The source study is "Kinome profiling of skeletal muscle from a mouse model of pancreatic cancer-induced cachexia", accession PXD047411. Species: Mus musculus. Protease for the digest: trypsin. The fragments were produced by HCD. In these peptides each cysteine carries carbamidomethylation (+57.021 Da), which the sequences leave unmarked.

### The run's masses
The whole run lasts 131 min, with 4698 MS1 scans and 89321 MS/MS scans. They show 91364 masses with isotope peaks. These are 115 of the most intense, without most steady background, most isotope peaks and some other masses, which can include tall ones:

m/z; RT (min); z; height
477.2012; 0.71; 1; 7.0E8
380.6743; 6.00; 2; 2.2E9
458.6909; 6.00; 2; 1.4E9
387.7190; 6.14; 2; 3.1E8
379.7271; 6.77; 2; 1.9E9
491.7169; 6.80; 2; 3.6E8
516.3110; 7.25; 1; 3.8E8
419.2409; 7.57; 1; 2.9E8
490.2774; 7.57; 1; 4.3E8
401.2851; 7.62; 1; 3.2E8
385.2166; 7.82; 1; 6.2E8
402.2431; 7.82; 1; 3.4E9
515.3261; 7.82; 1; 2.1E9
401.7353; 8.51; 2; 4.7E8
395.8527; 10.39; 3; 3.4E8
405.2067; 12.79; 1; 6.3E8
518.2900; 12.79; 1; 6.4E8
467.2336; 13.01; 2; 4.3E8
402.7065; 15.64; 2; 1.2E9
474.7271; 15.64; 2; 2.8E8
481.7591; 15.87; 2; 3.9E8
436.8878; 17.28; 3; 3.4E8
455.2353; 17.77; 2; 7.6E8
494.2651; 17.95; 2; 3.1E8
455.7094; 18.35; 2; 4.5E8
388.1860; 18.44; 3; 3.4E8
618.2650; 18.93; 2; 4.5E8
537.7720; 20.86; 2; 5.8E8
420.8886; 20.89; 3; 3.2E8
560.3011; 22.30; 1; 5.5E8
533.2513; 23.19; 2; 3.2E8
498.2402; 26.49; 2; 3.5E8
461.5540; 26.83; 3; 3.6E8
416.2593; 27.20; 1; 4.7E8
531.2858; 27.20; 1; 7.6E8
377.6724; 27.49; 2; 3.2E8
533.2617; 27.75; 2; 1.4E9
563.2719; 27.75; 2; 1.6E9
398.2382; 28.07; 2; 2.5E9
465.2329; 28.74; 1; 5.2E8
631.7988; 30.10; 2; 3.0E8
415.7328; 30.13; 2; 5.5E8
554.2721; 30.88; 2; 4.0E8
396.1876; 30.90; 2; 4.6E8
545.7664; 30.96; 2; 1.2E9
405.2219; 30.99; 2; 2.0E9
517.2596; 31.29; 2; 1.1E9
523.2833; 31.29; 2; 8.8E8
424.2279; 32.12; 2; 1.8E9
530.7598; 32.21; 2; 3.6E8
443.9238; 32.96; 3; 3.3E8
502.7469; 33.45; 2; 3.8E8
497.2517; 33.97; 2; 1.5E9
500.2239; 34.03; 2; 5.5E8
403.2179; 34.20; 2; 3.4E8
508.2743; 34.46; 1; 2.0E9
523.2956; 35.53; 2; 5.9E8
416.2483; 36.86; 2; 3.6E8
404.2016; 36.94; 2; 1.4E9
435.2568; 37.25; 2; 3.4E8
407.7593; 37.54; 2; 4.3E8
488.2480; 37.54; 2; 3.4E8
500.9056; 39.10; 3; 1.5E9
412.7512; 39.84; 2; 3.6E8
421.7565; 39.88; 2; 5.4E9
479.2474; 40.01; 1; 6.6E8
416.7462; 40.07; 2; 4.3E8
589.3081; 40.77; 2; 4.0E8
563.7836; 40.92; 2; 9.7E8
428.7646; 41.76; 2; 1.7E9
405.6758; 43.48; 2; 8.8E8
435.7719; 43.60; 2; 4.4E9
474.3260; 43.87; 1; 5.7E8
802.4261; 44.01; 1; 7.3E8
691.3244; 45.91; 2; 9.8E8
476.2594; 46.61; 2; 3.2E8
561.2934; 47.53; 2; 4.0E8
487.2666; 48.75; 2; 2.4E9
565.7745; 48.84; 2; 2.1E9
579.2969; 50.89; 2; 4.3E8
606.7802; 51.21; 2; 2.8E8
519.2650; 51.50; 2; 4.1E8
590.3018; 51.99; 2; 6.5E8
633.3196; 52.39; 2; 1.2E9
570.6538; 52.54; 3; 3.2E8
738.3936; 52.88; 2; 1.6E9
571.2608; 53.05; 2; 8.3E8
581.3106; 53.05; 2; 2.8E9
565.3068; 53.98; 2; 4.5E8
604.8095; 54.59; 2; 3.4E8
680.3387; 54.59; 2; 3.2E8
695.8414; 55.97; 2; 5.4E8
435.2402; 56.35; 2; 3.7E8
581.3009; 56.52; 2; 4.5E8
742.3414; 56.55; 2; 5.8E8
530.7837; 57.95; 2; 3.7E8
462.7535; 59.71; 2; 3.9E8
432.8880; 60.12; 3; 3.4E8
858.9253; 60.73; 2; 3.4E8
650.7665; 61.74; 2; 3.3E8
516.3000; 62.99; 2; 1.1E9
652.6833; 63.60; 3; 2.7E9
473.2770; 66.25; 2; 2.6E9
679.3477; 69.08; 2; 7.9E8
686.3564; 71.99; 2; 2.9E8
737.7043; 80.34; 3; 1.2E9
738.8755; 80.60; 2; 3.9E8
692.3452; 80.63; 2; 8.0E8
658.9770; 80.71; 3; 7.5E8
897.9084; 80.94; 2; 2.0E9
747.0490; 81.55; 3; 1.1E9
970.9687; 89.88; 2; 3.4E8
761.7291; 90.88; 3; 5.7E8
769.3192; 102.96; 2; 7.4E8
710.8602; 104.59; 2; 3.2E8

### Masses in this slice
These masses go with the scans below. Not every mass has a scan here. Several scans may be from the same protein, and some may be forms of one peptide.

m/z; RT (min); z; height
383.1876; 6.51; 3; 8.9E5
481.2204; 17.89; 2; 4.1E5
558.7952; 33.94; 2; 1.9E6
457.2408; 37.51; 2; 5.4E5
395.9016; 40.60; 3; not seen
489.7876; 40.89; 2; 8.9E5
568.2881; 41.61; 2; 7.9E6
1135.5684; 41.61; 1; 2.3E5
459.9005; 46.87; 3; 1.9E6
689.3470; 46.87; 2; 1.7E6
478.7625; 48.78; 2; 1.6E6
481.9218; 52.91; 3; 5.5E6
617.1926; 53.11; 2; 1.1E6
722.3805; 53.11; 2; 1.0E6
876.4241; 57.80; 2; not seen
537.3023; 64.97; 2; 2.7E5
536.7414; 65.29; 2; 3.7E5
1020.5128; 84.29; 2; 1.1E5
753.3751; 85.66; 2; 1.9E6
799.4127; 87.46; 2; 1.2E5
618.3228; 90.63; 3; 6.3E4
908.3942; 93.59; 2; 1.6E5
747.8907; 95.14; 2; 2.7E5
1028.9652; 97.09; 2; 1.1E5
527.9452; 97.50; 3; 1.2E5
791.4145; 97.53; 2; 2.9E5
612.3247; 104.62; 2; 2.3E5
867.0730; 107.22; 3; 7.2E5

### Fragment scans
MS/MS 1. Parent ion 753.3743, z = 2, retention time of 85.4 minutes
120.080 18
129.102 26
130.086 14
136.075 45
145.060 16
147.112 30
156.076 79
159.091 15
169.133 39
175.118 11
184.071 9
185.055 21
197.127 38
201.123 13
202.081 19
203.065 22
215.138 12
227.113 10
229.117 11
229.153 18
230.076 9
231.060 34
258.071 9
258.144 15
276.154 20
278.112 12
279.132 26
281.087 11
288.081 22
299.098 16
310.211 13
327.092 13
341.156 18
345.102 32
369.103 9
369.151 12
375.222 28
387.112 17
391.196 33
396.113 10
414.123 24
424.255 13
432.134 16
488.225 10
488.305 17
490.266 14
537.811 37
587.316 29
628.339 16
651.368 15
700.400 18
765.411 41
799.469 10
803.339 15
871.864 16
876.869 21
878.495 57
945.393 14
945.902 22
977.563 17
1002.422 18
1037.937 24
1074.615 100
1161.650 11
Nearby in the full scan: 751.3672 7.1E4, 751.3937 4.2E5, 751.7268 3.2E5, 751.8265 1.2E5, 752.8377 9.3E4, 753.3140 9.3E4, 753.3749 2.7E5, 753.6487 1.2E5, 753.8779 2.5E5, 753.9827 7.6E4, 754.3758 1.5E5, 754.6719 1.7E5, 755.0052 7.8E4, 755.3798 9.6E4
Interpretation: DDGGSPVINYIVEK
Confidence in the match: very high, 99%
Source protein: Titin (Ttn, A2ASS6)
Peaks accounted for: 147.112 (y1 +K), 276.154 (y2 +E), 375.222 (y3 +V), 488.305 (y4 +I), 651.368 (y5 +Y), 765.411 (y6 +N), 878.495 (y7 +I), 977.563 (y8 +V), 1074.615 (y9 +P), 537.811 (y9(2+)), 1161.650 (y10 +S), 231.060 (b2 +DD), 288.081 (b3 +G), 345.102 (b4 +G), 432.134 (b5 +S), 129.102 (y1-H2O), 130.086 (y1-NH3), 258.144 (y2-H2O), 327.092 (b4-H2O), 414.123 (b5-H2O), 203.065 (a2), 145.060 (int GS), 169.133 (int PV-CO), 184.071 (int GGS-H2O), 197.127 (int PV), 201.123 (int VE-CO), 202.081 (int GGS), 229.117 (int VE), 230.076 (int DGG), 278.112 (int NY), 310.211 (int PVI), 391.196 (int INY), 424.255 (int PVIN), 490.266 (int VINY), 587.316 (int PVINY), 700.400 (int PVINYI), 136.075 (immonium Y)

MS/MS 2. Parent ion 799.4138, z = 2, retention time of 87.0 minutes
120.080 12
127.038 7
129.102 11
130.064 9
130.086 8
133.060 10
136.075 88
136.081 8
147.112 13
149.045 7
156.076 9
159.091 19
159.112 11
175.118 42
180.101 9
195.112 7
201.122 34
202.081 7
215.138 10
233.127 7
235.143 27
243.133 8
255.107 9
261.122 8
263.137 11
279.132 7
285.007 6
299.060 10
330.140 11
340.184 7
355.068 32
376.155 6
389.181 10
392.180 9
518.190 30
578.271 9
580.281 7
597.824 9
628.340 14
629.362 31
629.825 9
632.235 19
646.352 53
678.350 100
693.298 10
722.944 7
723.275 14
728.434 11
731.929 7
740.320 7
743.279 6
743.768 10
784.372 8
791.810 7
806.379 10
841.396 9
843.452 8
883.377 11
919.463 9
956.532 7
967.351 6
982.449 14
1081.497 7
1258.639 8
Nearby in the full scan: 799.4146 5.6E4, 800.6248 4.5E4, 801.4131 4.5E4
Interpretation: LEPPELILDANM(+15.99)AR
Confidence in the match: very high, 99%
Source protein: Titin (Ttn, A2ASS6)
Peaks accounted for: 175.118 (y1 +R), 578.271 (y5), 693.298 (y6 +D), 806.379 (y7 +L), 919.463 (y8 +I), 1258.639 (y11 +PEL), 629.825 (y11(2+)), 678.350 (y12(2+) +P), 243.133 (b2 +LE), 340.184 (b3 +P), 597.824 (y11-CH4SO(2+)), 646.352 (y12-CH4SO(2+)), 215.138 (a2)

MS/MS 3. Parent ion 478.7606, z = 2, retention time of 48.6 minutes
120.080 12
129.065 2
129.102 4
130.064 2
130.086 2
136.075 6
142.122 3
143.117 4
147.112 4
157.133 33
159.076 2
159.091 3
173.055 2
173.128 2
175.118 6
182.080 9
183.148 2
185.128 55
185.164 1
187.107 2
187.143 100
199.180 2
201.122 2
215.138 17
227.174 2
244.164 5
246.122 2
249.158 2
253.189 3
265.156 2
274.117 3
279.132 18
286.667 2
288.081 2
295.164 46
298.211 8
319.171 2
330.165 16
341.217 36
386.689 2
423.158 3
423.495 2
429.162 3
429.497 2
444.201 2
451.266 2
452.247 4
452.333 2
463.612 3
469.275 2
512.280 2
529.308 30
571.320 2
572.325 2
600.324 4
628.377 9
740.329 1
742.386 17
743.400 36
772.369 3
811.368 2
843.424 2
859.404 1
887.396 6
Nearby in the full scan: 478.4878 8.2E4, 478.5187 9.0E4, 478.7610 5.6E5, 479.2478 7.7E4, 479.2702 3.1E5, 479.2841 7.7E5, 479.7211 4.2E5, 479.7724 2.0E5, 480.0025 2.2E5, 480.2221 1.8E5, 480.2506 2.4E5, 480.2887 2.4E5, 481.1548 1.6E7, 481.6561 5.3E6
Interpretation: TISWQPPK
Confidence in the match: very high, 98%
Source protein: Titin (Ttn, A2ASS6)
Peaks accounted for: 147.112 (y1 +K), 244.164 (y2 +P), 341.217 (y3 +P), 469.275 (y4 +Q), 742.386 (y6 +SW), 215.138 (b2 +TI), 129.102 (y1-H2O), 130.086 (y1-NH3), 451.266 (y4-H2O), 452.247 (y4-NH3), 187.143 (a2), 159.091 (immonium W)

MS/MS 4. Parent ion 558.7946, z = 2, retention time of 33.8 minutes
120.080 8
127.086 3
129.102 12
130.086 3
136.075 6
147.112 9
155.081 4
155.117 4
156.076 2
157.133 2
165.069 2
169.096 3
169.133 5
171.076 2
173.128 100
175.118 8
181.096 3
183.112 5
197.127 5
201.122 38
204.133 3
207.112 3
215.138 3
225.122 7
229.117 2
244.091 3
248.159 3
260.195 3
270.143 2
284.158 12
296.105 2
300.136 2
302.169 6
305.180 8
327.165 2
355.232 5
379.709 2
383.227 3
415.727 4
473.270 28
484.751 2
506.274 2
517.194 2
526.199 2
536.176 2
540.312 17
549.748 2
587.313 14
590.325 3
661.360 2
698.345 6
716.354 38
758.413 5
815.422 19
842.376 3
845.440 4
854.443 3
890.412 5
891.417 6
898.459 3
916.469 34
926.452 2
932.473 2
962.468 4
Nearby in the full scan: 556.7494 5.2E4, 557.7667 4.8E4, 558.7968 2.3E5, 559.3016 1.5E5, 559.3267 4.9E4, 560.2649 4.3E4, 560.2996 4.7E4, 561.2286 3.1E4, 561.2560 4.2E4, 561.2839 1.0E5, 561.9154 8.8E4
Interpretation: SLTVENPAGTK
Confidence in the match: very high, 99%
Source protein: Titin (Ttn, A2ASS6)
Peaks accounted for: 147.112 (y1 +K), 248.159 (y2 +T), 305.180 (y3 +G), 473.270 (y5 +PA), 587.313 (y6 +N), 716.354 (y7 +E), 815.422 (y8 +V), 916.469 (y9 +T), 201.122 (b2 +SL), 302.169 (b3 +T), 129.102 (y1-H2O), 130.086 (y1-NH3), 698.345 (y7-H2O), 898.459 (y9-H2O), 506.274 (y10-H2O(2+)), 183.112 (b2-H2O), 284.158 (b3-H2O), 383.227 (b4-H2O), 173.128 (a2), 169.096 (int PA), 197.127 (int LT-H2O), 215.138 (int LT), 229.117 (int VE), 244.091 (int EN), 327.165 (int PAGT)

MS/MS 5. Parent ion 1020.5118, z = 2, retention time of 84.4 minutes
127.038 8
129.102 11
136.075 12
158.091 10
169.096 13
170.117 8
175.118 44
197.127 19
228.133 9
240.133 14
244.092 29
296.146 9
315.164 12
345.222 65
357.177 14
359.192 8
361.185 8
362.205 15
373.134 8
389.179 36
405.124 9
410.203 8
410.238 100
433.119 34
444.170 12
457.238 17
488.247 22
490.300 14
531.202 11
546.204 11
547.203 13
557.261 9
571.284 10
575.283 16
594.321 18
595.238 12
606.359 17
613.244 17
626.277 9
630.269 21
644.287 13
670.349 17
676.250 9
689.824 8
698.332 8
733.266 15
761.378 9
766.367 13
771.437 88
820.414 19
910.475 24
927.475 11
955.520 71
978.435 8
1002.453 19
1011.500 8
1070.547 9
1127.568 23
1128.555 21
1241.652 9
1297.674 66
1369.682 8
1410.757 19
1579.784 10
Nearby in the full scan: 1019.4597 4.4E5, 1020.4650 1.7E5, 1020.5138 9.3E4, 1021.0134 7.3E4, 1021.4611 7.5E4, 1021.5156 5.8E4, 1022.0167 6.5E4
Interpretation: VSAENEIGIGDPSPPSKPVF
Confidence in the match: high, 90%
Source protein: Titin (Ttn, A2ASS6)
Peaks accounted for: 362.205 (y3 +PVF), 490.300 (y4 +K), 771.437 (y7 +PPS), 955.520 (y9 +PS), 1070.547 (y10 +D), 1127.568 (y11 +G), 1297.674 (y13 +GI), 1410.757 (y14 +I), 630.269 (b6), 169.096 (b2-H2O), 240.133 (b3-H2O), 613.244 (b6-NH3), 1011.500 (p-H2O(2+)), 228.133 (int GIG), 357.177 (int NEI), 373.134 (int ENE), 410.238 (int PPSK), 444.170 (int AENE), 594.321 (int PSPPSK), 606.359 (int PPSKPV)

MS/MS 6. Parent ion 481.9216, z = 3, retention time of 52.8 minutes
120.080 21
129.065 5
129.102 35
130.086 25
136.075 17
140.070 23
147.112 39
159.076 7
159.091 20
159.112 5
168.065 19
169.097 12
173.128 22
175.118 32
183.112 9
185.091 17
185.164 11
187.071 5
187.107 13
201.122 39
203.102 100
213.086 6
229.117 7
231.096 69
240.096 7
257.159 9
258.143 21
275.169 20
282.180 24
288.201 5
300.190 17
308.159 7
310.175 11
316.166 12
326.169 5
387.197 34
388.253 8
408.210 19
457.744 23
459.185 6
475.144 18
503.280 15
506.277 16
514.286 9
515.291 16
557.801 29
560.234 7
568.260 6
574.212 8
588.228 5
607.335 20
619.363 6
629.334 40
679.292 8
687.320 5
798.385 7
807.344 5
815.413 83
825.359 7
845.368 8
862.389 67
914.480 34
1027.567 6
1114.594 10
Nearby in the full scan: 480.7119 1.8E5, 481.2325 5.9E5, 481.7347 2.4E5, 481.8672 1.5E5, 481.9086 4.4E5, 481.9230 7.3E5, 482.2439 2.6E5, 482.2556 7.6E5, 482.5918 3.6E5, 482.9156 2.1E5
Interpretation: TEVSLVWNKPDR
Confidence in the match: very high, 99%
Source protein: Titin (Ttn, A2ASS6)
Peaks accounted for: 175.118 (y1 +R), 387.197 (y3 +PD), 515.291 (y4 +K), 629.334 (y5 +N), 815.413 (y6 +W), 408.210 (y6(2+)), 914.480 (y7 +V), 457.744 (y7(2+)), 1027.567 (y8 +L), 514.286 (y8(2+)), 1114.594 (y9 +S), 557.801 (y9(2+)), 607.335 (y10(2+) +V), 231.096 (b2 +TE), 798.385 (y6-NH3), 213.086 (b2-H2O), 203.102 (a2), 159.112 (int VS-CO), 169.097 (int VS-H2O), 173.128 (int SL-CO), 183.112 (int SL-H2O), 187.107 (int VS), 201.122 (int SL), 229.117 (int EV), 282.180 (int VSL-H2O), 300.190 (int VSL), 159.091 (immonium W)

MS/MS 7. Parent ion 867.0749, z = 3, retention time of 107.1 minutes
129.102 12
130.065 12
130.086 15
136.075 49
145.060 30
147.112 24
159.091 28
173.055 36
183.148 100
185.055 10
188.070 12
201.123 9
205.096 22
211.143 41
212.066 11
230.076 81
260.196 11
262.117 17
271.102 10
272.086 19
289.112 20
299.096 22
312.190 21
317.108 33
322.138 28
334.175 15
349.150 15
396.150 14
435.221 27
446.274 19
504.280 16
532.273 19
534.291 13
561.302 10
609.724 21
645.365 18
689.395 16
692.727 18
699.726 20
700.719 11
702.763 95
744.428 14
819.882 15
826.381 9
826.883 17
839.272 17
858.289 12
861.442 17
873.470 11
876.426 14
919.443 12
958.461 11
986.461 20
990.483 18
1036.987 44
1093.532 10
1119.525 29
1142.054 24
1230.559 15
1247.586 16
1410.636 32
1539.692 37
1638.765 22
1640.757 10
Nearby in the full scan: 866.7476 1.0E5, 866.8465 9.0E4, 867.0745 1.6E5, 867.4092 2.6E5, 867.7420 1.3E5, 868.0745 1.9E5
Interpretation: DGGSPITGYLVEYQEEGDKDWIK
Confidence in the match: very high, 99%
Source protein: Titin (Ttn, A2ASS6)
Peaks accounted for: 147.112 (y1 +K), 260.196 (y2 +I), 446.274 (y3 +W), 561.302 (y4 +D), 689.395 (y5 +K), 861.442 (y7 +GD), 990.483 (y8 +E), 1119.525 (y9 +E), 1247.586 (y10 +Q), 1410.636 (y11 +Y), 1539.692 (y12 +E), 1638.765 (y13 +V), 819.882 (y13(2+)), 876.426 (y14(2+) +L), 986.461 (y16(2+) +GY), 1036.987 (y17(2+) +T), 1093.532 (y18(2+) +I), 1142.054 (y19(2+) +P), 173.055 (b2 +DG), 230.076 (b3 +G), 317.108 (b4 +S), 129.102 (y1-H2O), 130.086 (y1-NH3), 1230.559 (y10-NH3), 212.066 (b3-H2O), 299.096 (b4-H2O), 396.150 (b5-H2O), 145.060 (a2), 289.112 (a4), 183.148 (int PI-CO), 211.143 (int PI), 312.190 (int PIT), 322.138 (int TGY), 334.175 (int GYL), 435.221 (int ITGY), 532.273 (int PITGY), 136.075 (immonium Y), 159.091 (immonium W)

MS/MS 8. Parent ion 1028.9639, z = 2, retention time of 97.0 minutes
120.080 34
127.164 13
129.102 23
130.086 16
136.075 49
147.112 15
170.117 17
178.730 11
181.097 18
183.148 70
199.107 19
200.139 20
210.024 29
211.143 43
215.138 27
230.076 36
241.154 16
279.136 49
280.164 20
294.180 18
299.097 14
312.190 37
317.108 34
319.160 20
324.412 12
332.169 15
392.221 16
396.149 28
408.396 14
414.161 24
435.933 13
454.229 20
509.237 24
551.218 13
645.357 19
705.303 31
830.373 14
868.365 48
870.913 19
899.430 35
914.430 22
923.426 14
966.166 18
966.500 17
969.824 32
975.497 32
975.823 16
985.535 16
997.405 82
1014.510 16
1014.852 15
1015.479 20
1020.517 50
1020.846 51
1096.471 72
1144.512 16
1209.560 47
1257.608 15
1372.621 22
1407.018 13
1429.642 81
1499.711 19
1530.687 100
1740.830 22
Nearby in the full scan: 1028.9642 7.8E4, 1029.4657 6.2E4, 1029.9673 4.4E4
Compared with scan 7, the neutral mass is about 542.29 Da lighter. Recurring here: scan 7's b3, b4 and y1. Moved by the same mass: that scan's y7 to 319.160 (y3 here), y10 to 705.303 (y6 here), y11 to 868.365 (y7 here), y12 to 997.405 (y8 here), y13 to 1096.471 (y9 here).
Interpretation: DGGSPITGYLVEYQEEGDK
Confidence in the match: very high, 99%
Source protein: Titin (Ttn, A2ASS6)
Peaks accounted for: 147.112 (y1 +K), 319.160 (y3 +GD), 705.303 (y6 +QEE), 868.365 (y7 +Y), 997.405 (y8 +E), 1096.471 (y9 +V), 1209.560 (y10 +L), 1372.621 (y11 +Y), 1429.642 (y12 +G), 1530.687 (y13 +T), 1740.830 (y15 +PI), 870.913 (y15(2+)), 914.430 (y16(2+) +S), 230.076 (b3 +DGG), 317.108 (b4 +S), 414.161 (b5 +P), 129.102 (y1-H2O), 130.086 (y1-NH3), 299.097 (b4-H2O), 396.149 (b5-H2O), 509.237 (b6-H2O), 830.373 (b9-H2O), 183.148 (int PI-CO), 211.143 (int PI), 215.138 (int IT), 294.180 (int PIT-H2O), 312.190 (int PIT), 645.357 (int PITGYL), 136.075 (immonium Y)

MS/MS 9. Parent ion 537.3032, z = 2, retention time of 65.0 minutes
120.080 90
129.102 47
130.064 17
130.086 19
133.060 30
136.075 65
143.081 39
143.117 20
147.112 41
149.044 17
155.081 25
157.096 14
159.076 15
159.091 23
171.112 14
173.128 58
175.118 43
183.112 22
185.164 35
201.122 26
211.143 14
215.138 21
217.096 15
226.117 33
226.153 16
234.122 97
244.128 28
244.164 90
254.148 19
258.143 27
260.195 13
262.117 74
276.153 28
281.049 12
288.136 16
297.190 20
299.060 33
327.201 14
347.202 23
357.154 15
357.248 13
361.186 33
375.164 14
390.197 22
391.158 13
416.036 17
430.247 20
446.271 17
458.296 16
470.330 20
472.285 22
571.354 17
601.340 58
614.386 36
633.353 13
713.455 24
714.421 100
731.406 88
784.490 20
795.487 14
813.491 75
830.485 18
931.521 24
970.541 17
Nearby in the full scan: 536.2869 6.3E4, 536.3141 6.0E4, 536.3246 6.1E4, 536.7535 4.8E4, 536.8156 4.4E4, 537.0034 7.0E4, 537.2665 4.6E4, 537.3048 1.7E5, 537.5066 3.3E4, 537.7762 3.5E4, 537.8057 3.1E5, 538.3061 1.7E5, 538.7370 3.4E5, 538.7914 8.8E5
Interpretation: AATVSWTLPK
Confidence in the match: very high, 99%
Source protein: Titin (Ttn, A2ASS6)
Peaks accounted for: 147.112 (y1 +K), 244.164 (y2 +P), 357.248 (y3 +L), 458.296 (y4 +T), 731.406 (y6 +SW), 931.521 (y8 +TV), 143.081 (b2 +AA), 244.128 (b3 +T), 129.102 (y1-H2O), 130.086 (y1-NH3), 226.153 (y2-H2O), 226.117 (b3-H2O), 357.154 (int SWT-H2O), 375.164 (int SWT), 159.091 (immonium W)

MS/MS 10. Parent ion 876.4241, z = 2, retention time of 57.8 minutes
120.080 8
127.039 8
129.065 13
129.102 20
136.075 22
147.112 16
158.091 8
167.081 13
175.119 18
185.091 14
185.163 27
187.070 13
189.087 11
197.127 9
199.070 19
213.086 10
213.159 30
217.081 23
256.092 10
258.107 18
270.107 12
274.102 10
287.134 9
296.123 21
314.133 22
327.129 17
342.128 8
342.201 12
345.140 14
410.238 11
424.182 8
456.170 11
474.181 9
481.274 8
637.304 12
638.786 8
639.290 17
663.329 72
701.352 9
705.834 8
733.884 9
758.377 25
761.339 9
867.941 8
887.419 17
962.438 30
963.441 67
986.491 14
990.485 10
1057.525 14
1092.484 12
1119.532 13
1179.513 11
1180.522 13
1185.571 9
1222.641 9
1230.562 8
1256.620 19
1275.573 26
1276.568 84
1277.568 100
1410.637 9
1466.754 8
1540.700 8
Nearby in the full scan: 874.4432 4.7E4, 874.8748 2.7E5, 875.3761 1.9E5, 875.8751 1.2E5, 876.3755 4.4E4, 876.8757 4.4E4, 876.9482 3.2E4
Against scan 7, the neutral mass is about 847.37 Da lighter. The peaks in common include that scan's y1, y8, y9 and y11.
Interpretation: LVEYQEEGDKDWIK
Confidence in the match: moderate, 80%
Source protein: Titin (Ttn, A2ASS6), if the peptide is right
Peaks accounted for: 147.112 (y1 +K), 990.485 (y8), 1119.532 (y9 +E), 1410.637 (y11 +YQ), 705.834 (y11(2+)), 213.159 (b2 +LV), 342.201 (b3 +E), 129.102 (y1-H2O), 1230.562 (y10-NH3), 761.339 (y12-H2O(2+)), 185.163 (a2), 136.075 (immonium Y)

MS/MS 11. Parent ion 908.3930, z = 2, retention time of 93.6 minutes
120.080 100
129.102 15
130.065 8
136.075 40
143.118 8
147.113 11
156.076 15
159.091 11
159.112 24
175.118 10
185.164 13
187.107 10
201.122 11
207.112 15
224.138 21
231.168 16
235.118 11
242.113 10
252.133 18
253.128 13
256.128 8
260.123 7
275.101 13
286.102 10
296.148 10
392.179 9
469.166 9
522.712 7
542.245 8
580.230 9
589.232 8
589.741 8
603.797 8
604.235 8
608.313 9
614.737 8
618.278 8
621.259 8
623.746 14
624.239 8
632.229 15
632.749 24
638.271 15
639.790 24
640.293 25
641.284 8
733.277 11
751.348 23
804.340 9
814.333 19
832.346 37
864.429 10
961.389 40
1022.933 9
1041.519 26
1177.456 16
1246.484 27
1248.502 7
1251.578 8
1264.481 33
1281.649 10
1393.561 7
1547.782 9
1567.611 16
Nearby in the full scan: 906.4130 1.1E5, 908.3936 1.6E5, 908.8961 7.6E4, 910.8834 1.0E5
Interpretation: TDDHYTVETDSFSSVL
Confidence in the match: very high, 99%
Source protein: Titin (Ttn, A2ASS6)
Peaks accounted for: 231.168 (y2 +VL), 469.166 (b4), 632.229 (b5 +Y), 733.277 (b6 +T), 832.346 (b7 +V), 961.389 (b8 +E), 1177.456 (b10 +TD), 589.232 (b10(2+)), 1264.481 (b11 +S), 632.749 (b11(2+)), 814.333 (b7-H2O), 522.712 (b9-H2O(2+)), 580.230 (b10-H2O(2+)), 1246.484 (b11-H2O), 623.746 (b11-H2O(2+)), 1393.561 (b12-H2O), 1567.611 (b14-H2O), 604.235 (a5), 159.112 (int SV-CO), 187.107 (int SV), 201.122 (int TV), 120.080 (immonium F), 136.075 (immonium Y)

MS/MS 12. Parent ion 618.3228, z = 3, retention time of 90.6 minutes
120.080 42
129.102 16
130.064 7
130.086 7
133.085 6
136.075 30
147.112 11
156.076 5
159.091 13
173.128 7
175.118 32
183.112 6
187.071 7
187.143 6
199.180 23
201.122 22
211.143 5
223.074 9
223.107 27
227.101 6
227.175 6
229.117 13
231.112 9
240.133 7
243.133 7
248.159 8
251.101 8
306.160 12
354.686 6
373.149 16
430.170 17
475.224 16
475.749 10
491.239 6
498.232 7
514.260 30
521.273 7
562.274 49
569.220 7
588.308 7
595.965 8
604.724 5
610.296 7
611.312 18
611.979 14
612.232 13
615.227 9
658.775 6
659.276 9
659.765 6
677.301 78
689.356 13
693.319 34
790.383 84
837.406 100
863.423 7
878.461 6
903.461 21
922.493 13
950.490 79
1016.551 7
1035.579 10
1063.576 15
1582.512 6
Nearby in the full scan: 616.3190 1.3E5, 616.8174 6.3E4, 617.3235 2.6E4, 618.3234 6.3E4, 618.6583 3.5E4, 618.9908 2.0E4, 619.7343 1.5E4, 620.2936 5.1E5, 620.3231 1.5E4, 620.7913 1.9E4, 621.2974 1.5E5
Interpretation: DRLEPPELILDANMAR
Confidence in the match: very high, 99%
Source protein: Titin (Ttn, A2ASS6)
Peaks accounted for: 175.118 (y1 +R), 491.239 (y4 +NMA), 562.274 (y5 +A), 677.301 (y6 +D), 790.383 (y7 +L), 903.461 (y8 +I), 1016.551 (y9 +L), 514.260 (b4), 611.312 (b5 +P), 306.160 (b5(2+)), 354.686 (b6(2+) +P), 837.406 (b7 +E), 950.490 (b8 +L), 475.749 (b8(2+)), 1063.576 (b9 +I), 922.493 (a8), 1035.579 (a9), 187.071 (int DA), 199.180 (int LI-CO), 201.122 (int LD-CO), 227.101 (int EP), 227.175 (int LI), 229.117 (int LD), 243.133 (int LE)

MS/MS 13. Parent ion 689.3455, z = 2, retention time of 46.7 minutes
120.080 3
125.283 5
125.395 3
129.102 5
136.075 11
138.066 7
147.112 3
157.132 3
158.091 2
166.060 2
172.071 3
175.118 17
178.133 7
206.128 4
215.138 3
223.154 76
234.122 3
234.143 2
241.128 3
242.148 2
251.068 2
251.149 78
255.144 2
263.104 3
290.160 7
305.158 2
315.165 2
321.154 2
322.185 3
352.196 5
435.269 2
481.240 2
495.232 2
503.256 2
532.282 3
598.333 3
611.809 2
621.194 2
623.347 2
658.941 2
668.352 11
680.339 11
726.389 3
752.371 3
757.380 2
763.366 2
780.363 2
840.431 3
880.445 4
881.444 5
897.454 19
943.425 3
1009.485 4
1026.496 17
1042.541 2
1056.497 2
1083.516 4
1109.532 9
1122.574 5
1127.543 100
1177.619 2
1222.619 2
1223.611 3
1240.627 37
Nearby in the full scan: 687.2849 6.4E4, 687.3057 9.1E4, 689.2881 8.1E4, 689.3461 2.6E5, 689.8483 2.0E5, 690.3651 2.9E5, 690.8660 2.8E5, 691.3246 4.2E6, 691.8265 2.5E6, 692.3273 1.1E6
Interpretation: HLTEGNQYLFR
Confidence in the match: very high, 99%
Source protein: Titin (Ttn, A2ASS6)
Peaks accounted for: 175.118 (y1 +R), 322.185 (y2 +F), 435.269 (y3 +L), 598.333 (y4 +Y), 726.389 (y5 +Q), 840.431 (y6 +N), 897.454 (y7 +G), 1026.496 (y8 +E), 1127.543 (y9 +T), 1240.627 (y10 +L), 251.149 (b2 +HL), 352.196 (b3 +T), 481.240 (b4 +E), 780.363 (b7 +GNQ), 943.425 (b8 +Y), 1056.497 (b9 +L), 158.091 (y1-NH3), 305.158 (y2-NH3), 1109.532 (y9-H2O), 1222.619 (y10-H2O), 1223.611 (y10-NH3), 611.809 (y10-H2O(2+)), 223.154 (a2), 680.339 (p-H2O(2+)), 172.071 (int GN), 215.138 (int LT), 120.080 (immonium F), 136.075 (immonium Y)

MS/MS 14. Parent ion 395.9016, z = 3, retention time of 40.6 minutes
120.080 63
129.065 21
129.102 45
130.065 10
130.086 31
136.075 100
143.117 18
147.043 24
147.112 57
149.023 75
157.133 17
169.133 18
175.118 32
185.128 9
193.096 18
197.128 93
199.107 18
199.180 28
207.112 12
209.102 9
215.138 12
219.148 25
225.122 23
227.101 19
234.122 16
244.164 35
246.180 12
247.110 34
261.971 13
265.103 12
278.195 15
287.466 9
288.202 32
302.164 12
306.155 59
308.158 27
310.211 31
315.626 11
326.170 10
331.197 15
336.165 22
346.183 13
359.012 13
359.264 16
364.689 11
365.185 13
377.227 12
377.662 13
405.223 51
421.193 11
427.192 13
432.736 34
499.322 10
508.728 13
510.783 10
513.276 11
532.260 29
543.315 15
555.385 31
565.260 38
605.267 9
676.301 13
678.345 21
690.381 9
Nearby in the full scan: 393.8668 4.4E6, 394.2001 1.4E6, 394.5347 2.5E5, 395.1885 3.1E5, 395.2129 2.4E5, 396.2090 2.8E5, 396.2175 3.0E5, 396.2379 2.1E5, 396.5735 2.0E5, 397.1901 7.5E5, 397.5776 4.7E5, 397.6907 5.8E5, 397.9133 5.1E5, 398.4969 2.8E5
Interpretation: PAHVPEPVLVK
Confidence in the match: very high, 99%
Source protein: Titin (Ttn, A2ASS6)
Peaks accounted for: 147.112 (y1 +K), 246.180 (y2 +V), 359.264 (y3 +L), 555.385 (y5 +PV), 278.195 (y5(2+)), 306.155 (b3 +PAH), 405.223 (b4 +V), 364.689 (b7(2+) +PEP), 129.102 (y1-H2O), 130.086 (y1-NH3), 377.227 (a4)

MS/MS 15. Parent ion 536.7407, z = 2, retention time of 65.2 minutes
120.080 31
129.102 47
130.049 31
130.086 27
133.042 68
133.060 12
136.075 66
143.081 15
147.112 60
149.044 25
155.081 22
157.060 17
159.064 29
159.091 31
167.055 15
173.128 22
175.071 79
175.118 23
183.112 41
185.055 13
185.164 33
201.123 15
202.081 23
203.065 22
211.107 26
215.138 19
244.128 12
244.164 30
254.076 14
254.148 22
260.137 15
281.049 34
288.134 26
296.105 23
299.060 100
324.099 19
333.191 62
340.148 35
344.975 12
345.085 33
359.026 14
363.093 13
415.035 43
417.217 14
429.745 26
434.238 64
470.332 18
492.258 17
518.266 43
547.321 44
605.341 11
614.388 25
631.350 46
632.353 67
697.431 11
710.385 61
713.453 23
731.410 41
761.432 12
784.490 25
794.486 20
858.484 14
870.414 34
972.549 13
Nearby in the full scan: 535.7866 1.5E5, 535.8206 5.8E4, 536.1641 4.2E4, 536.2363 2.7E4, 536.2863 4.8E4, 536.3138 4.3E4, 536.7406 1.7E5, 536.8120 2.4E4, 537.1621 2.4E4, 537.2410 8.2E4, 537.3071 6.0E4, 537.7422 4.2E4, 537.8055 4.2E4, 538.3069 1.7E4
Interpretation: DSCYLTWK
Confidence in the match: very high, 99%
Source protein: Titin (Ttn, A2ASS6)
Peaks accounted for: 147.112 (y1 +K), 333.191 (y2 +W), 434.238 (y3 +T), 547.321 (y4 +L), 710.385 (y5 +Y), 870.414 (y6 +C), 203.065 (b2 +DS), 363.093 (b3 +C), 129.102 (y1-H2O), 130.086 (y1-NH3), 185.055 (b2-H2O), 345.085 (b3-H2O), 175.071 (a2), 133.042 (immonium C(cam)), 136.075 (immonium Y), 159.091 (immonium W)

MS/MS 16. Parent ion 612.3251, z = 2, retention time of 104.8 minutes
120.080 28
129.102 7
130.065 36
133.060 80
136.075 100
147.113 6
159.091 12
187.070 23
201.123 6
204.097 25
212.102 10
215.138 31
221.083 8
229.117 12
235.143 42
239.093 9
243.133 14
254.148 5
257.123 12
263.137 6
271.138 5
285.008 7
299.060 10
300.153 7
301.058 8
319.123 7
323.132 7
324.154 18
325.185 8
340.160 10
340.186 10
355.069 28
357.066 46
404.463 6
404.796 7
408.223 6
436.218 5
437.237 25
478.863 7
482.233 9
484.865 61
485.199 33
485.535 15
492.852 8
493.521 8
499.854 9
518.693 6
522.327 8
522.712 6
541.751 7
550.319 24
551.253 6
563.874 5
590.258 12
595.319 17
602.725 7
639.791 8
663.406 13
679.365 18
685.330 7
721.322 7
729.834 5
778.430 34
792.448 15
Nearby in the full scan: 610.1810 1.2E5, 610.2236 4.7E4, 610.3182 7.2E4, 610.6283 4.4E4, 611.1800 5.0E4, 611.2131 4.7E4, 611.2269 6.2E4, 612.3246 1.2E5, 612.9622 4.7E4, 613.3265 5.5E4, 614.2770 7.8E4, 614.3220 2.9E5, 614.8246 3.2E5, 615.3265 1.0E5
Relative to scan 2, this peptide measures about 374.18 Da lighter. Recurring here: that scan's b2 and b3. Shifted by that mass: scan 2's y5 to 204.097 (y2 here), y6 to 319.123 (y3 here).
Interpretation: LEPPELILDAN
Confidence in the match: very high, 99%
Source protein: Titin (Ttn, A2ASS6)
Peaks accounted for: 133.060 (y1 +N), 204.097 (y2 +A), 319.123 (y3 +D), 243.133 (b2 +LE), 340.186 (b3 +P), 437.237 (b4 +P), 679.365 (b6 +EL), 792.448 (b7 +I), 187.070 (y2-NH3), 215.138 (a2), 300.153 (int LDA), 324.154 (int EPP), 550.319 (int PPELI), 663.406 (int PPELIL)

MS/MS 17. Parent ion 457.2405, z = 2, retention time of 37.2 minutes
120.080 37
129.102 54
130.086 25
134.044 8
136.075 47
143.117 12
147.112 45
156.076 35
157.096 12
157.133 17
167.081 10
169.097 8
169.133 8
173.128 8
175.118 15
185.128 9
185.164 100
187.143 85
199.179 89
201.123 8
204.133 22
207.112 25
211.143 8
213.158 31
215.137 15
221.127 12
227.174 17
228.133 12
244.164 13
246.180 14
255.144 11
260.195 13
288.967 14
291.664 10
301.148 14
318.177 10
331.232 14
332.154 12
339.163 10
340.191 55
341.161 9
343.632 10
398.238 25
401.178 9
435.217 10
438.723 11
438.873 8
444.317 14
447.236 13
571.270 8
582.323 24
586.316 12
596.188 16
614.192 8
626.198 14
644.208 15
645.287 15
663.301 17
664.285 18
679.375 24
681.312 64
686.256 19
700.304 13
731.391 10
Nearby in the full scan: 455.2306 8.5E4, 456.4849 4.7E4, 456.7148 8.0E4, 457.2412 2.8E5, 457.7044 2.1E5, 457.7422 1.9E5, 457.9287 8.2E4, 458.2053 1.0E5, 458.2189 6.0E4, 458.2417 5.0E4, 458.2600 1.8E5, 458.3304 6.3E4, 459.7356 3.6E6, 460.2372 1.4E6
Interpretation: FSPPSPPGK
Confidence in the match: very high, 98%
Source protein: Titin (Ttn, A2ASS6)
Peaks accounted for: 147.112 (y1 +K), 204.133 (y2 +G), 398.238 (y4 +PP), 582.323 (y6 +PS), 291.664 (y6(2+)), 679.375 (y7 +P), 340.191 (y7(2+)), 129.102 (y1-H2O), 130.086 (y1-NH3), 207.112 (a2), 339.163 (int SPPG), 120.080 (immonium F)

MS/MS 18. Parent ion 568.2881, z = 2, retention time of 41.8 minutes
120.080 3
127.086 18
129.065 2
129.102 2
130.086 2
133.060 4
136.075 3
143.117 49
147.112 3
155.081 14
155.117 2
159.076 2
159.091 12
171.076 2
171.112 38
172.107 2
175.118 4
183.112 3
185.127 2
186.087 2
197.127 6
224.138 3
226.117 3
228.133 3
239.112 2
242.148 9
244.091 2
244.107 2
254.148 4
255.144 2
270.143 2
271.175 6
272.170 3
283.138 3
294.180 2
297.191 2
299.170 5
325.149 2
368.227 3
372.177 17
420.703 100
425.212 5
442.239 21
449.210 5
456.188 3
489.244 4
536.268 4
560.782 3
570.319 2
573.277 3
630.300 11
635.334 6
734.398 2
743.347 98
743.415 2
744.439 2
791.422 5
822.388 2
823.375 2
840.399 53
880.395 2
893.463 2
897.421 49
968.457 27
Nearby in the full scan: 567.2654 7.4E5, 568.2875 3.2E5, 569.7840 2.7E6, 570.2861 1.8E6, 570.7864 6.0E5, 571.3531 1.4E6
Interpretation: GTWGVVSAGSSK
Confidence in the match: high, 90%
Source protein: Titin (Ttn, A2ASS6)
Peaks accounted for: 147.112 (y1 +K), 536.268 (y6), 635.334 (y7 +V), 734.398 (y8 +V), 791.422 (y9 +G), 159.076 (b2 +GT), 129.102 (y1-H2O), 130.086 (y1-NH3), 159.091 (immonium W)

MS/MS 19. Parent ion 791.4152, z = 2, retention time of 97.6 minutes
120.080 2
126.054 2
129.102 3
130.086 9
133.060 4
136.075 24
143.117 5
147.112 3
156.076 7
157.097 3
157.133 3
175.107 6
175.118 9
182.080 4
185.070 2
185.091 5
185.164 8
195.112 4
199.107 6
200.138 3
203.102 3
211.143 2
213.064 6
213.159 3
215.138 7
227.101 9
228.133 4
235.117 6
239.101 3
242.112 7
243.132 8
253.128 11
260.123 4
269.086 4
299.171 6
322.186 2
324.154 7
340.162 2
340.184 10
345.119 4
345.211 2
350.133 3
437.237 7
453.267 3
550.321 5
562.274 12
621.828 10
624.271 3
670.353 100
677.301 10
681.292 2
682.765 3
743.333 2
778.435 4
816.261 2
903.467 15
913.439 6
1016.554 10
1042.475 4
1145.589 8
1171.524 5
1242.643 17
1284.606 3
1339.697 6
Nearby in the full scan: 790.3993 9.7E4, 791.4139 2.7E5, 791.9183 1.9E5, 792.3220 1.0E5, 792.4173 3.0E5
Compared with scan 2, the neutral mass is about 16.00 Da lighter. Recurring here: that scan's b2, b3 and y1. Moved by the same mass, divided by the ion's charge: that scan's y5 to 562.274, y6 to 677.301, y8 to 903.467, y11 to 1242.643, y11(2+) to 621.828.
Interpretation: LEPPELILDANMAR
Confidence in the match: very high, 99%
Source protein: Titin (Ttn, A2ASS6)
Peaks accounted for: 175.118 (y1 +R), 562.274 (y5), 677.301 (y6 +D), 903.467 (y8 +IL), 1016.554 (y9 +L), 1145.589 (y10 +E), 1242.643 (y11 +P), 621.828 (y11(2+)), 1339.697 (y12 +P), 670.353 (y12(2+)), 243.132 (b2 +LE), 340.184 (b3 +P), 437.237 (b4 +P), 215.138 (a2), 195.112 (int PP), 199.107 (int EP-CO), 227.101 (int EP), 324.154 (int EPP), 453.267 (int PELI), 550.321 (int PPELI)
Looks chimeric with: ALNLEEGIEYEFR/2 at m/z 791.89, with 299.171 (b3), 322.186 (y2), 743.333 (y5), 913.439 (y7), 1042.475 (y8), 1171.524 (y9), 1284.606 (y10)

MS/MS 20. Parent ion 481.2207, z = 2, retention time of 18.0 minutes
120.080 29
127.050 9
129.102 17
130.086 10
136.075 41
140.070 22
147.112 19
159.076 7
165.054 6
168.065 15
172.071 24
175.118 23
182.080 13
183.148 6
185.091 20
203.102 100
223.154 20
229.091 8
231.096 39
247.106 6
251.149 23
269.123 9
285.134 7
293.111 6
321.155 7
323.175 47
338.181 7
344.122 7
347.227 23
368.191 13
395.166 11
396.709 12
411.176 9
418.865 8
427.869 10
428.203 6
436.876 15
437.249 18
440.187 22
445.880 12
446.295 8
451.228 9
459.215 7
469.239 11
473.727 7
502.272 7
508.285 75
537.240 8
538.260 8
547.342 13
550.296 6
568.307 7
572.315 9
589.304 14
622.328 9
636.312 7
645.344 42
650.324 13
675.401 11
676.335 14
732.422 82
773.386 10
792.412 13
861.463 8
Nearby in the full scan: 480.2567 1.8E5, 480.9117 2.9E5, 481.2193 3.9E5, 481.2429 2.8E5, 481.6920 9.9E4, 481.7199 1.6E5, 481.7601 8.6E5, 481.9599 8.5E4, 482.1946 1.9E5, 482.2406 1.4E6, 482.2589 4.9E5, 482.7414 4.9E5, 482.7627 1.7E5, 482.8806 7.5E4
Interpretation: HLTEGNQY
Confidence in the match: low, 40%
Source protein: Titin (Ttn, A2ASS6), if the peptide is right
Peaks accounted for: 182.080 (y1 +Y), 251.149 (b2 +HL), 538.260 (b5 +TEG), 293.111 (y2-NH3), 223.154 (a2), 136.075 (immonium Y)

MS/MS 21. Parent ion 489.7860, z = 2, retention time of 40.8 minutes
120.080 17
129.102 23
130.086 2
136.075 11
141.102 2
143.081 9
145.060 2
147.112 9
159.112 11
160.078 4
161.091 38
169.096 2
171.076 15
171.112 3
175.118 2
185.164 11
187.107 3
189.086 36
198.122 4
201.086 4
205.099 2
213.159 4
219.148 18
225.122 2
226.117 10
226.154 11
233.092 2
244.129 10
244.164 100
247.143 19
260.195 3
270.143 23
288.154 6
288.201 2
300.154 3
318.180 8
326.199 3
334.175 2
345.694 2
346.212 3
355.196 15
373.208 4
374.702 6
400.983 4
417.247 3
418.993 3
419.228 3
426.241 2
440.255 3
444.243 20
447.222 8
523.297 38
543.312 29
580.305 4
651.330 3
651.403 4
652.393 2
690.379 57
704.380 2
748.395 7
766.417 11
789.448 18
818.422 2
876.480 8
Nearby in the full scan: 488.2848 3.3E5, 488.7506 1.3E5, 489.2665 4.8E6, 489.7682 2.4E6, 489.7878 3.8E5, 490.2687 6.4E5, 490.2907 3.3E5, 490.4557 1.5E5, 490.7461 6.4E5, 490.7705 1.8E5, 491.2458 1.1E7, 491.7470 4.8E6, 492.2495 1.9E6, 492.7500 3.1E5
Interpretation: VLDKPGPPR
Confidence in the match: very high, 99%
Source protein: Titin (Ttn, A2ASS6)
Peaks accounted for: 175.118 (y1 +R), 426.241 (y4 +GPP), 523.297 (y5 +P), 326.199 (y6(2+) +K), 766.417 (y7 +D), 440.255 (y8(2+) +L), 213.159 (b2 +VL), 690.379 (b7-NH3), 345.694 (b7-NH3(2+)), 185.164 (a2)

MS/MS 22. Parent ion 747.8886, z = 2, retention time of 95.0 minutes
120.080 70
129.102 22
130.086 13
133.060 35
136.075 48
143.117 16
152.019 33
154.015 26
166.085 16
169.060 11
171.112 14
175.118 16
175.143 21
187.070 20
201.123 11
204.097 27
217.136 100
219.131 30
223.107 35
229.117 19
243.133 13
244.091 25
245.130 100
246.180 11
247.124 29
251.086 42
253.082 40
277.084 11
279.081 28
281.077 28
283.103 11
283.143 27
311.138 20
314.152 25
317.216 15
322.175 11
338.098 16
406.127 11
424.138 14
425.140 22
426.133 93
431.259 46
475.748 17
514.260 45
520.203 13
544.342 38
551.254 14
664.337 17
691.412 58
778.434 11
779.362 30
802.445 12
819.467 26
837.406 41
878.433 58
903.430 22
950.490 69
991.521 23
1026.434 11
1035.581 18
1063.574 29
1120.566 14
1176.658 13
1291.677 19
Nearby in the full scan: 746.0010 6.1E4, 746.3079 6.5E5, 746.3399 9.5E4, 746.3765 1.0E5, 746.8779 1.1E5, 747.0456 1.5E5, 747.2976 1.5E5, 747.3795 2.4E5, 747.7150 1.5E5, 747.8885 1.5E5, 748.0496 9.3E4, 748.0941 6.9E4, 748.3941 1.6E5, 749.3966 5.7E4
Against scan 16, this peptide measures about 271.13 Da heavier. Shared peaks include scan 16's y1 and y2. Shifted by that mass: that scan's b2 to 514.260 (b4 here), b6 to 950.490 (b8 here), b7 to 1063.574 (b9 here).
Interpretation: DRLEPPELILDAN
Confidence in the match: very high, 99%
Source protein: Titin (Ttn, A2ASS6)
Peaks accounted for: 133.060 (y1 +N), 204.097 (y2 +A), 514.260 (b4), 837.406 (b7 +PPE), 950.490 (b8 +L), 475.748 (b8(2+)), 1063.574 (b9 +I), 1176.658 (b10 +L), 1291.677 (b11 +D), 187.070 (y2-NH3), 1035.581 (a9)

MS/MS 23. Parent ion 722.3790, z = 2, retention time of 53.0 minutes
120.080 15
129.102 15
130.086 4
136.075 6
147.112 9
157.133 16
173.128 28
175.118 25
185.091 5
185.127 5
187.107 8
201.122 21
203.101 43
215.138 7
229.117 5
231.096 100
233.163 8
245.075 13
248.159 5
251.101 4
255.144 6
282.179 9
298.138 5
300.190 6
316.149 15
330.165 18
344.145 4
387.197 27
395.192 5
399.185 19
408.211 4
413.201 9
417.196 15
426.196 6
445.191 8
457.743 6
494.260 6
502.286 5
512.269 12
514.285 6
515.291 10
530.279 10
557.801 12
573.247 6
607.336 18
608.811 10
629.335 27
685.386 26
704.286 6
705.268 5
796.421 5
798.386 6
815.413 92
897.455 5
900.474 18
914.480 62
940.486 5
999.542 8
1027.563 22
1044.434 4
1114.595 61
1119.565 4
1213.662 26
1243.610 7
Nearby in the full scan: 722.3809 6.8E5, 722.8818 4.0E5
The same neutral mass as scan 6, at another charge and at about the same time. Shared peaks include scan 6's y6(2+), y7, y7(2+), y8, y8(2+), y9, y9(2+) and y10(2+).
Interpretation: TEVSLVWNKPDR
Confidence in the match: very high, 99%
Source protein: Titin (Ttn, A2ASS6)
Peaks accounted for: 175.118 (y1 +R), 387.197 (y3 +PD), 515.291 (y4 +K), 629.335 (y5 +N), 815.413 (y6 +W), 408.211 (y6(2+)), 914.480 (y7 +V), 457.743 (y7(2+)), 1027.563 (y8 +L), 514.285 (y8(2+)), 1114.595 (y9 +S), 557.801 (y9(2+)), 1213.662 (y10 +V), 607.336 (y10(2+)), 231.096 (b2 +TE), 330.165 (b3 +V), 417.196 (b4 +S), 530.279 (b5 +L), 798.386 (y6-NH3), 897.455 (y7-NH3), 399.185 (b4-H2O), 512.269 (b5-H2O), 203.101 (a2), 502.286 (a5), 187.107 (int VS), 229.117 (int EV), 282.179 (int VSL-H2O), 300.190 (int VSL)
Looks chimeric with: SLDEVSQPAQELK/2 at m/z 722.37, with 147.112 (y1), 201.122 (b2), 316.149 (b3), 445.191 (b4), 685.386 (y6), 900.474 (y8), 999.542 (y9), 1243.610 (y11)

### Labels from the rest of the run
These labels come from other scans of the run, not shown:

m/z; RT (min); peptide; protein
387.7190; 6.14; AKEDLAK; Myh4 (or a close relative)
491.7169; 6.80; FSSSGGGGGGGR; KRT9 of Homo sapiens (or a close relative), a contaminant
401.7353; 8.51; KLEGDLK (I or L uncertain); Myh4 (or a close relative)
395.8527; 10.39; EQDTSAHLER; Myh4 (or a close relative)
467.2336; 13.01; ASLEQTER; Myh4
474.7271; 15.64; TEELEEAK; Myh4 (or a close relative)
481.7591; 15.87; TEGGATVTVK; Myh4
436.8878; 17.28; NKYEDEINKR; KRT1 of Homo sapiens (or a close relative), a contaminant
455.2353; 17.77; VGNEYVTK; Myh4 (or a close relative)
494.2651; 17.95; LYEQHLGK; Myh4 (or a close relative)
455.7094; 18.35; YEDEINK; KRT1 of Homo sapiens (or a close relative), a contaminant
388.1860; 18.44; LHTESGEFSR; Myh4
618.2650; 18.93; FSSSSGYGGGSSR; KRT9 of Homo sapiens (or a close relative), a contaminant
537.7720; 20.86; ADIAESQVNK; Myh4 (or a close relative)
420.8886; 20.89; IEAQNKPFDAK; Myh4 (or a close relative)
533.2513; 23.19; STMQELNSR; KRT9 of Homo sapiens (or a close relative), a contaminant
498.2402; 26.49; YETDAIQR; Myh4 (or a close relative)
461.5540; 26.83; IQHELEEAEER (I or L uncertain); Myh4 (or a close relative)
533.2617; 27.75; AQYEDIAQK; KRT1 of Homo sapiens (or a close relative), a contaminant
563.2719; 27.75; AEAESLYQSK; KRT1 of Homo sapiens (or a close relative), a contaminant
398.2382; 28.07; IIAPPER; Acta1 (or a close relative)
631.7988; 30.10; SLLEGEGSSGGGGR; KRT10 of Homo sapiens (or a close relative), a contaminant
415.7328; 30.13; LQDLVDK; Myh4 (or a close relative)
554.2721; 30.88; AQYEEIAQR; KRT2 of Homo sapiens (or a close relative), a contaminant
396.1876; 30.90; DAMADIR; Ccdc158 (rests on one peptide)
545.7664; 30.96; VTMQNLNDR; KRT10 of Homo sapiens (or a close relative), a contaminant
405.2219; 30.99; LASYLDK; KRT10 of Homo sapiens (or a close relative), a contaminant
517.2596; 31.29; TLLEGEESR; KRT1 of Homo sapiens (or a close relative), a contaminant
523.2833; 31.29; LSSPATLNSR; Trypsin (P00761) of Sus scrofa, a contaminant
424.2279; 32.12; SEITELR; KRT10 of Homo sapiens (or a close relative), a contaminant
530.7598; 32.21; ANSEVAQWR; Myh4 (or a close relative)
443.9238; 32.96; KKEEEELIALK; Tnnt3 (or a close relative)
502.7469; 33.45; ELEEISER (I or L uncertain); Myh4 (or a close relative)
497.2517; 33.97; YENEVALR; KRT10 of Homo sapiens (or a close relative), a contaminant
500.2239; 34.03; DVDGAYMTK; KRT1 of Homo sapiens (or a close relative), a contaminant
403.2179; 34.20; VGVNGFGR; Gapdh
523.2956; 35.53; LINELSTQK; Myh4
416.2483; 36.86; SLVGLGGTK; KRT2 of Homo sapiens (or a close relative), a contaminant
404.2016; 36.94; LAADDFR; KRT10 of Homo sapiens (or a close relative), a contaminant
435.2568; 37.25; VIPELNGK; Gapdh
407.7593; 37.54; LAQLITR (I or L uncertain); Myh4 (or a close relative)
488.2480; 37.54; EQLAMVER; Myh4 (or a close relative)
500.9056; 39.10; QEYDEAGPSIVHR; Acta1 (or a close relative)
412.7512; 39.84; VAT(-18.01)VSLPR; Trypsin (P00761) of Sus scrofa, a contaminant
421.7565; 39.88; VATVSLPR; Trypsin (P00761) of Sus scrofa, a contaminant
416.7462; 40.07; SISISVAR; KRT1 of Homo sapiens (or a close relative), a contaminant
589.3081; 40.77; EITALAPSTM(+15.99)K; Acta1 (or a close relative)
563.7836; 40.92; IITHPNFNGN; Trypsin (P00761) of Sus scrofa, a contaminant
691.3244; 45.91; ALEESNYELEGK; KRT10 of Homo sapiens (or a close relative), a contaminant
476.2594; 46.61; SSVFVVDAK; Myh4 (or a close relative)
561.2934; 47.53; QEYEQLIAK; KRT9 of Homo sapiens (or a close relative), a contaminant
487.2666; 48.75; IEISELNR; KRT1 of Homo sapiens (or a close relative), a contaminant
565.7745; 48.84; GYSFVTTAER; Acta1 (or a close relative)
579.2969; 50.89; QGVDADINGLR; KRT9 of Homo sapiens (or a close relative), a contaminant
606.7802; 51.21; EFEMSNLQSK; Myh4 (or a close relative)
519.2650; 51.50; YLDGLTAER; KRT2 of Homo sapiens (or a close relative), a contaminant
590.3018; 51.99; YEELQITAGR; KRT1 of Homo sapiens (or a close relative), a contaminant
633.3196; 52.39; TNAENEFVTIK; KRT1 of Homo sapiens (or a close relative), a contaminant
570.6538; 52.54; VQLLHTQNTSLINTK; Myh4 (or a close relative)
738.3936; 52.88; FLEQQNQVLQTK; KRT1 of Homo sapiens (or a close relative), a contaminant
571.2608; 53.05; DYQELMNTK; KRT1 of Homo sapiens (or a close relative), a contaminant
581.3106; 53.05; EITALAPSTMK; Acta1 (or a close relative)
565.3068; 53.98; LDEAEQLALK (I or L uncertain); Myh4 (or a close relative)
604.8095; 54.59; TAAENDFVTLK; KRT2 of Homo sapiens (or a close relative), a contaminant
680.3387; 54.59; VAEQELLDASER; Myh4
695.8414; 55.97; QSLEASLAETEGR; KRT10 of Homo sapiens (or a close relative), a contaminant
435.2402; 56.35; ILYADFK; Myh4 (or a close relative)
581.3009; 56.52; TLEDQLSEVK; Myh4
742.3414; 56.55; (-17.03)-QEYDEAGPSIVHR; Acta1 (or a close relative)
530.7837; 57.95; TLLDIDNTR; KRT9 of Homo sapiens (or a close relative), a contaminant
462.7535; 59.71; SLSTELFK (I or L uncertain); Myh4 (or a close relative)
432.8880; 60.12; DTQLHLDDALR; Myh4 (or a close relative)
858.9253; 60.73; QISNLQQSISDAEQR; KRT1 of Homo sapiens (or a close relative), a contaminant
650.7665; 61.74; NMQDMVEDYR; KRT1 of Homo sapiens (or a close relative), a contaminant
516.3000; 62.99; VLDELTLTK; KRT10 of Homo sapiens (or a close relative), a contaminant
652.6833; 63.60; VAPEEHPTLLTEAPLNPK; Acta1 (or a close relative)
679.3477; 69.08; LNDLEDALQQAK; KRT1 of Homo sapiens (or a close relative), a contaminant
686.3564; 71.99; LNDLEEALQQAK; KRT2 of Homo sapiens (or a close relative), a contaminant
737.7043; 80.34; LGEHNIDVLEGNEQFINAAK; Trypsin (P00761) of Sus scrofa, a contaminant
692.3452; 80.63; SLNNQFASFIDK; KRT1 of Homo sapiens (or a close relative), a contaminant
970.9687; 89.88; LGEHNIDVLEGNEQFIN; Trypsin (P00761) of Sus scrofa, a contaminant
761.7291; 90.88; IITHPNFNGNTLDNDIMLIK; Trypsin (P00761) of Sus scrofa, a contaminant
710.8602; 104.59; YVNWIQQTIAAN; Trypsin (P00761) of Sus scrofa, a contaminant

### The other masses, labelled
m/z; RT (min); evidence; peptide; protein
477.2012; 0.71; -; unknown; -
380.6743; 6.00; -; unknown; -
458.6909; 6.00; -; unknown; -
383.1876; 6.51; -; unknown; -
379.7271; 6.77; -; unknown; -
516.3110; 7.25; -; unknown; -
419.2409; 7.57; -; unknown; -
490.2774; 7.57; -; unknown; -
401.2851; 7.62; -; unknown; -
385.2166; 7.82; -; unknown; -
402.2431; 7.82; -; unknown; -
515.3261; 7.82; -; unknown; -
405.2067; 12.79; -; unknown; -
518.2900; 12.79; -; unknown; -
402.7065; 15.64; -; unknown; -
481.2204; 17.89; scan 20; HLTEGNQY (only a guess); Ttn, if the peptide is right
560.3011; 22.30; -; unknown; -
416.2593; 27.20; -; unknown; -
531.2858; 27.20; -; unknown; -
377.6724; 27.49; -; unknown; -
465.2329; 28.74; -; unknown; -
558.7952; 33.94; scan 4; SLTVENPAGTK; Ttn
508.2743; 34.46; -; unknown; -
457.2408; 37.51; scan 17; FSPPSPPGK; Ttn
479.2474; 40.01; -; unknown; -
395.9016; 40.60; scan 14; PAHVPEPVLVK; Ttn
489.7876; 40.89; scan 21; VLDKPGPPR; Ttn
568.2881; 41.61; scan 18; GTWGVVSAGSSK; Ttn
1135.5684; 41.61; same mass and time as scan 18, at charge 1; GTWGVVSAGSSK; Ttn
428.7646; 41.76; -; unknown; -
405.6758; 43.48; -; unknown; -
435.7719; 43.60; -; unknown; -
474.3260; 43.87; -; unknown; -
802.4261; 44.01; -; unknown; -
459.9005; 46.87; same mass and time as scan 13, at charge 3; HLTEGNQYLFR; Ttn
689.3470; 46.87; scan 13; HLTEGNQYLFR; Ttn
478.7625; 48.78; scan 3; TISWQPPK; Ttn
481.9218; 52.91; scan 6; TEVSLVWNKPDR; Ttn
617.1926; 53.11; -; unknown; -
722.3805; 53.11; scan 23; TEVSLVWNKPDR; Ttn
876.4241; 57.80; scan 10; LVEYQEEGDKDWIK (uncertain); Ttn, if the peptide is right
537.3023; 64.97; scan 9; AATVSWTLPK; Ttn
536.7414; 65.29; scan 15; DSCYLTWK; Ttn
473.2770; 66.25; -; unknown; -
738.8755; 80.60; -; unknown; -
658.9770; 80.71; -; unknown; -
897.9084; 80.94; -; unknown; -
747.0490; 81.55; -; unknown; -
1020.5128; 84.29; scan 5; VSAENEIGIGDPSPPSKPVF; Ttn
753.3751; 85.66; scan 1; DDGGSPVINYIVEK; Ttn
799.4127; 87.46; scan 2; LEPPELILDANM(+15.99)AR; Ttn
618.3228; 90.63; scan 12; DRLEPPELILDANMAR; Ttn
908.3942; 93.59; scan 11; TDDHYTVETDSFSSVL; Ttn
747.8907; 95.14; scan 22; DRLEPPELILDAN; Ttn
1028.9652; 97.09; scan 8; DGGSPITGYLVEYQEEGDK; Ttn
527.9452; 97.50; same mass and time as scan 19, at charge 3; LEPPELILDANMAR; Ttn
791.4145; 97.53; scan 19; LEPPELILDANMAR; Ttn
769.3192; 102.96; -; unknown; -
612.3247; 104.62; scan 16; LEPPELILDAN; Ttn
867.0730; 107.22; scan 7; DGGSPITGYLVEYQEEGDKDWIK; Ttn

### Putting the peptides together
- Scans 1, 2, 3, 4, 5, 6, 7, 8, 9, 11, 12, 13, 14, 15, 16, 17, 18, 19, 21, 22 and 23: 19 peptides of Titin (Ttn, A2ASS6). These scans cover residues 18875-18894, 18989-19015, 19077-19087, 19095-19103, 19113-19120, 19161-19171, 19213-19247, 19342-19357, 19411-19432, 19438-19449, 19490-19498 and 19508-19517 of its 35213 residues. Scans 10 and 20 may belong here too.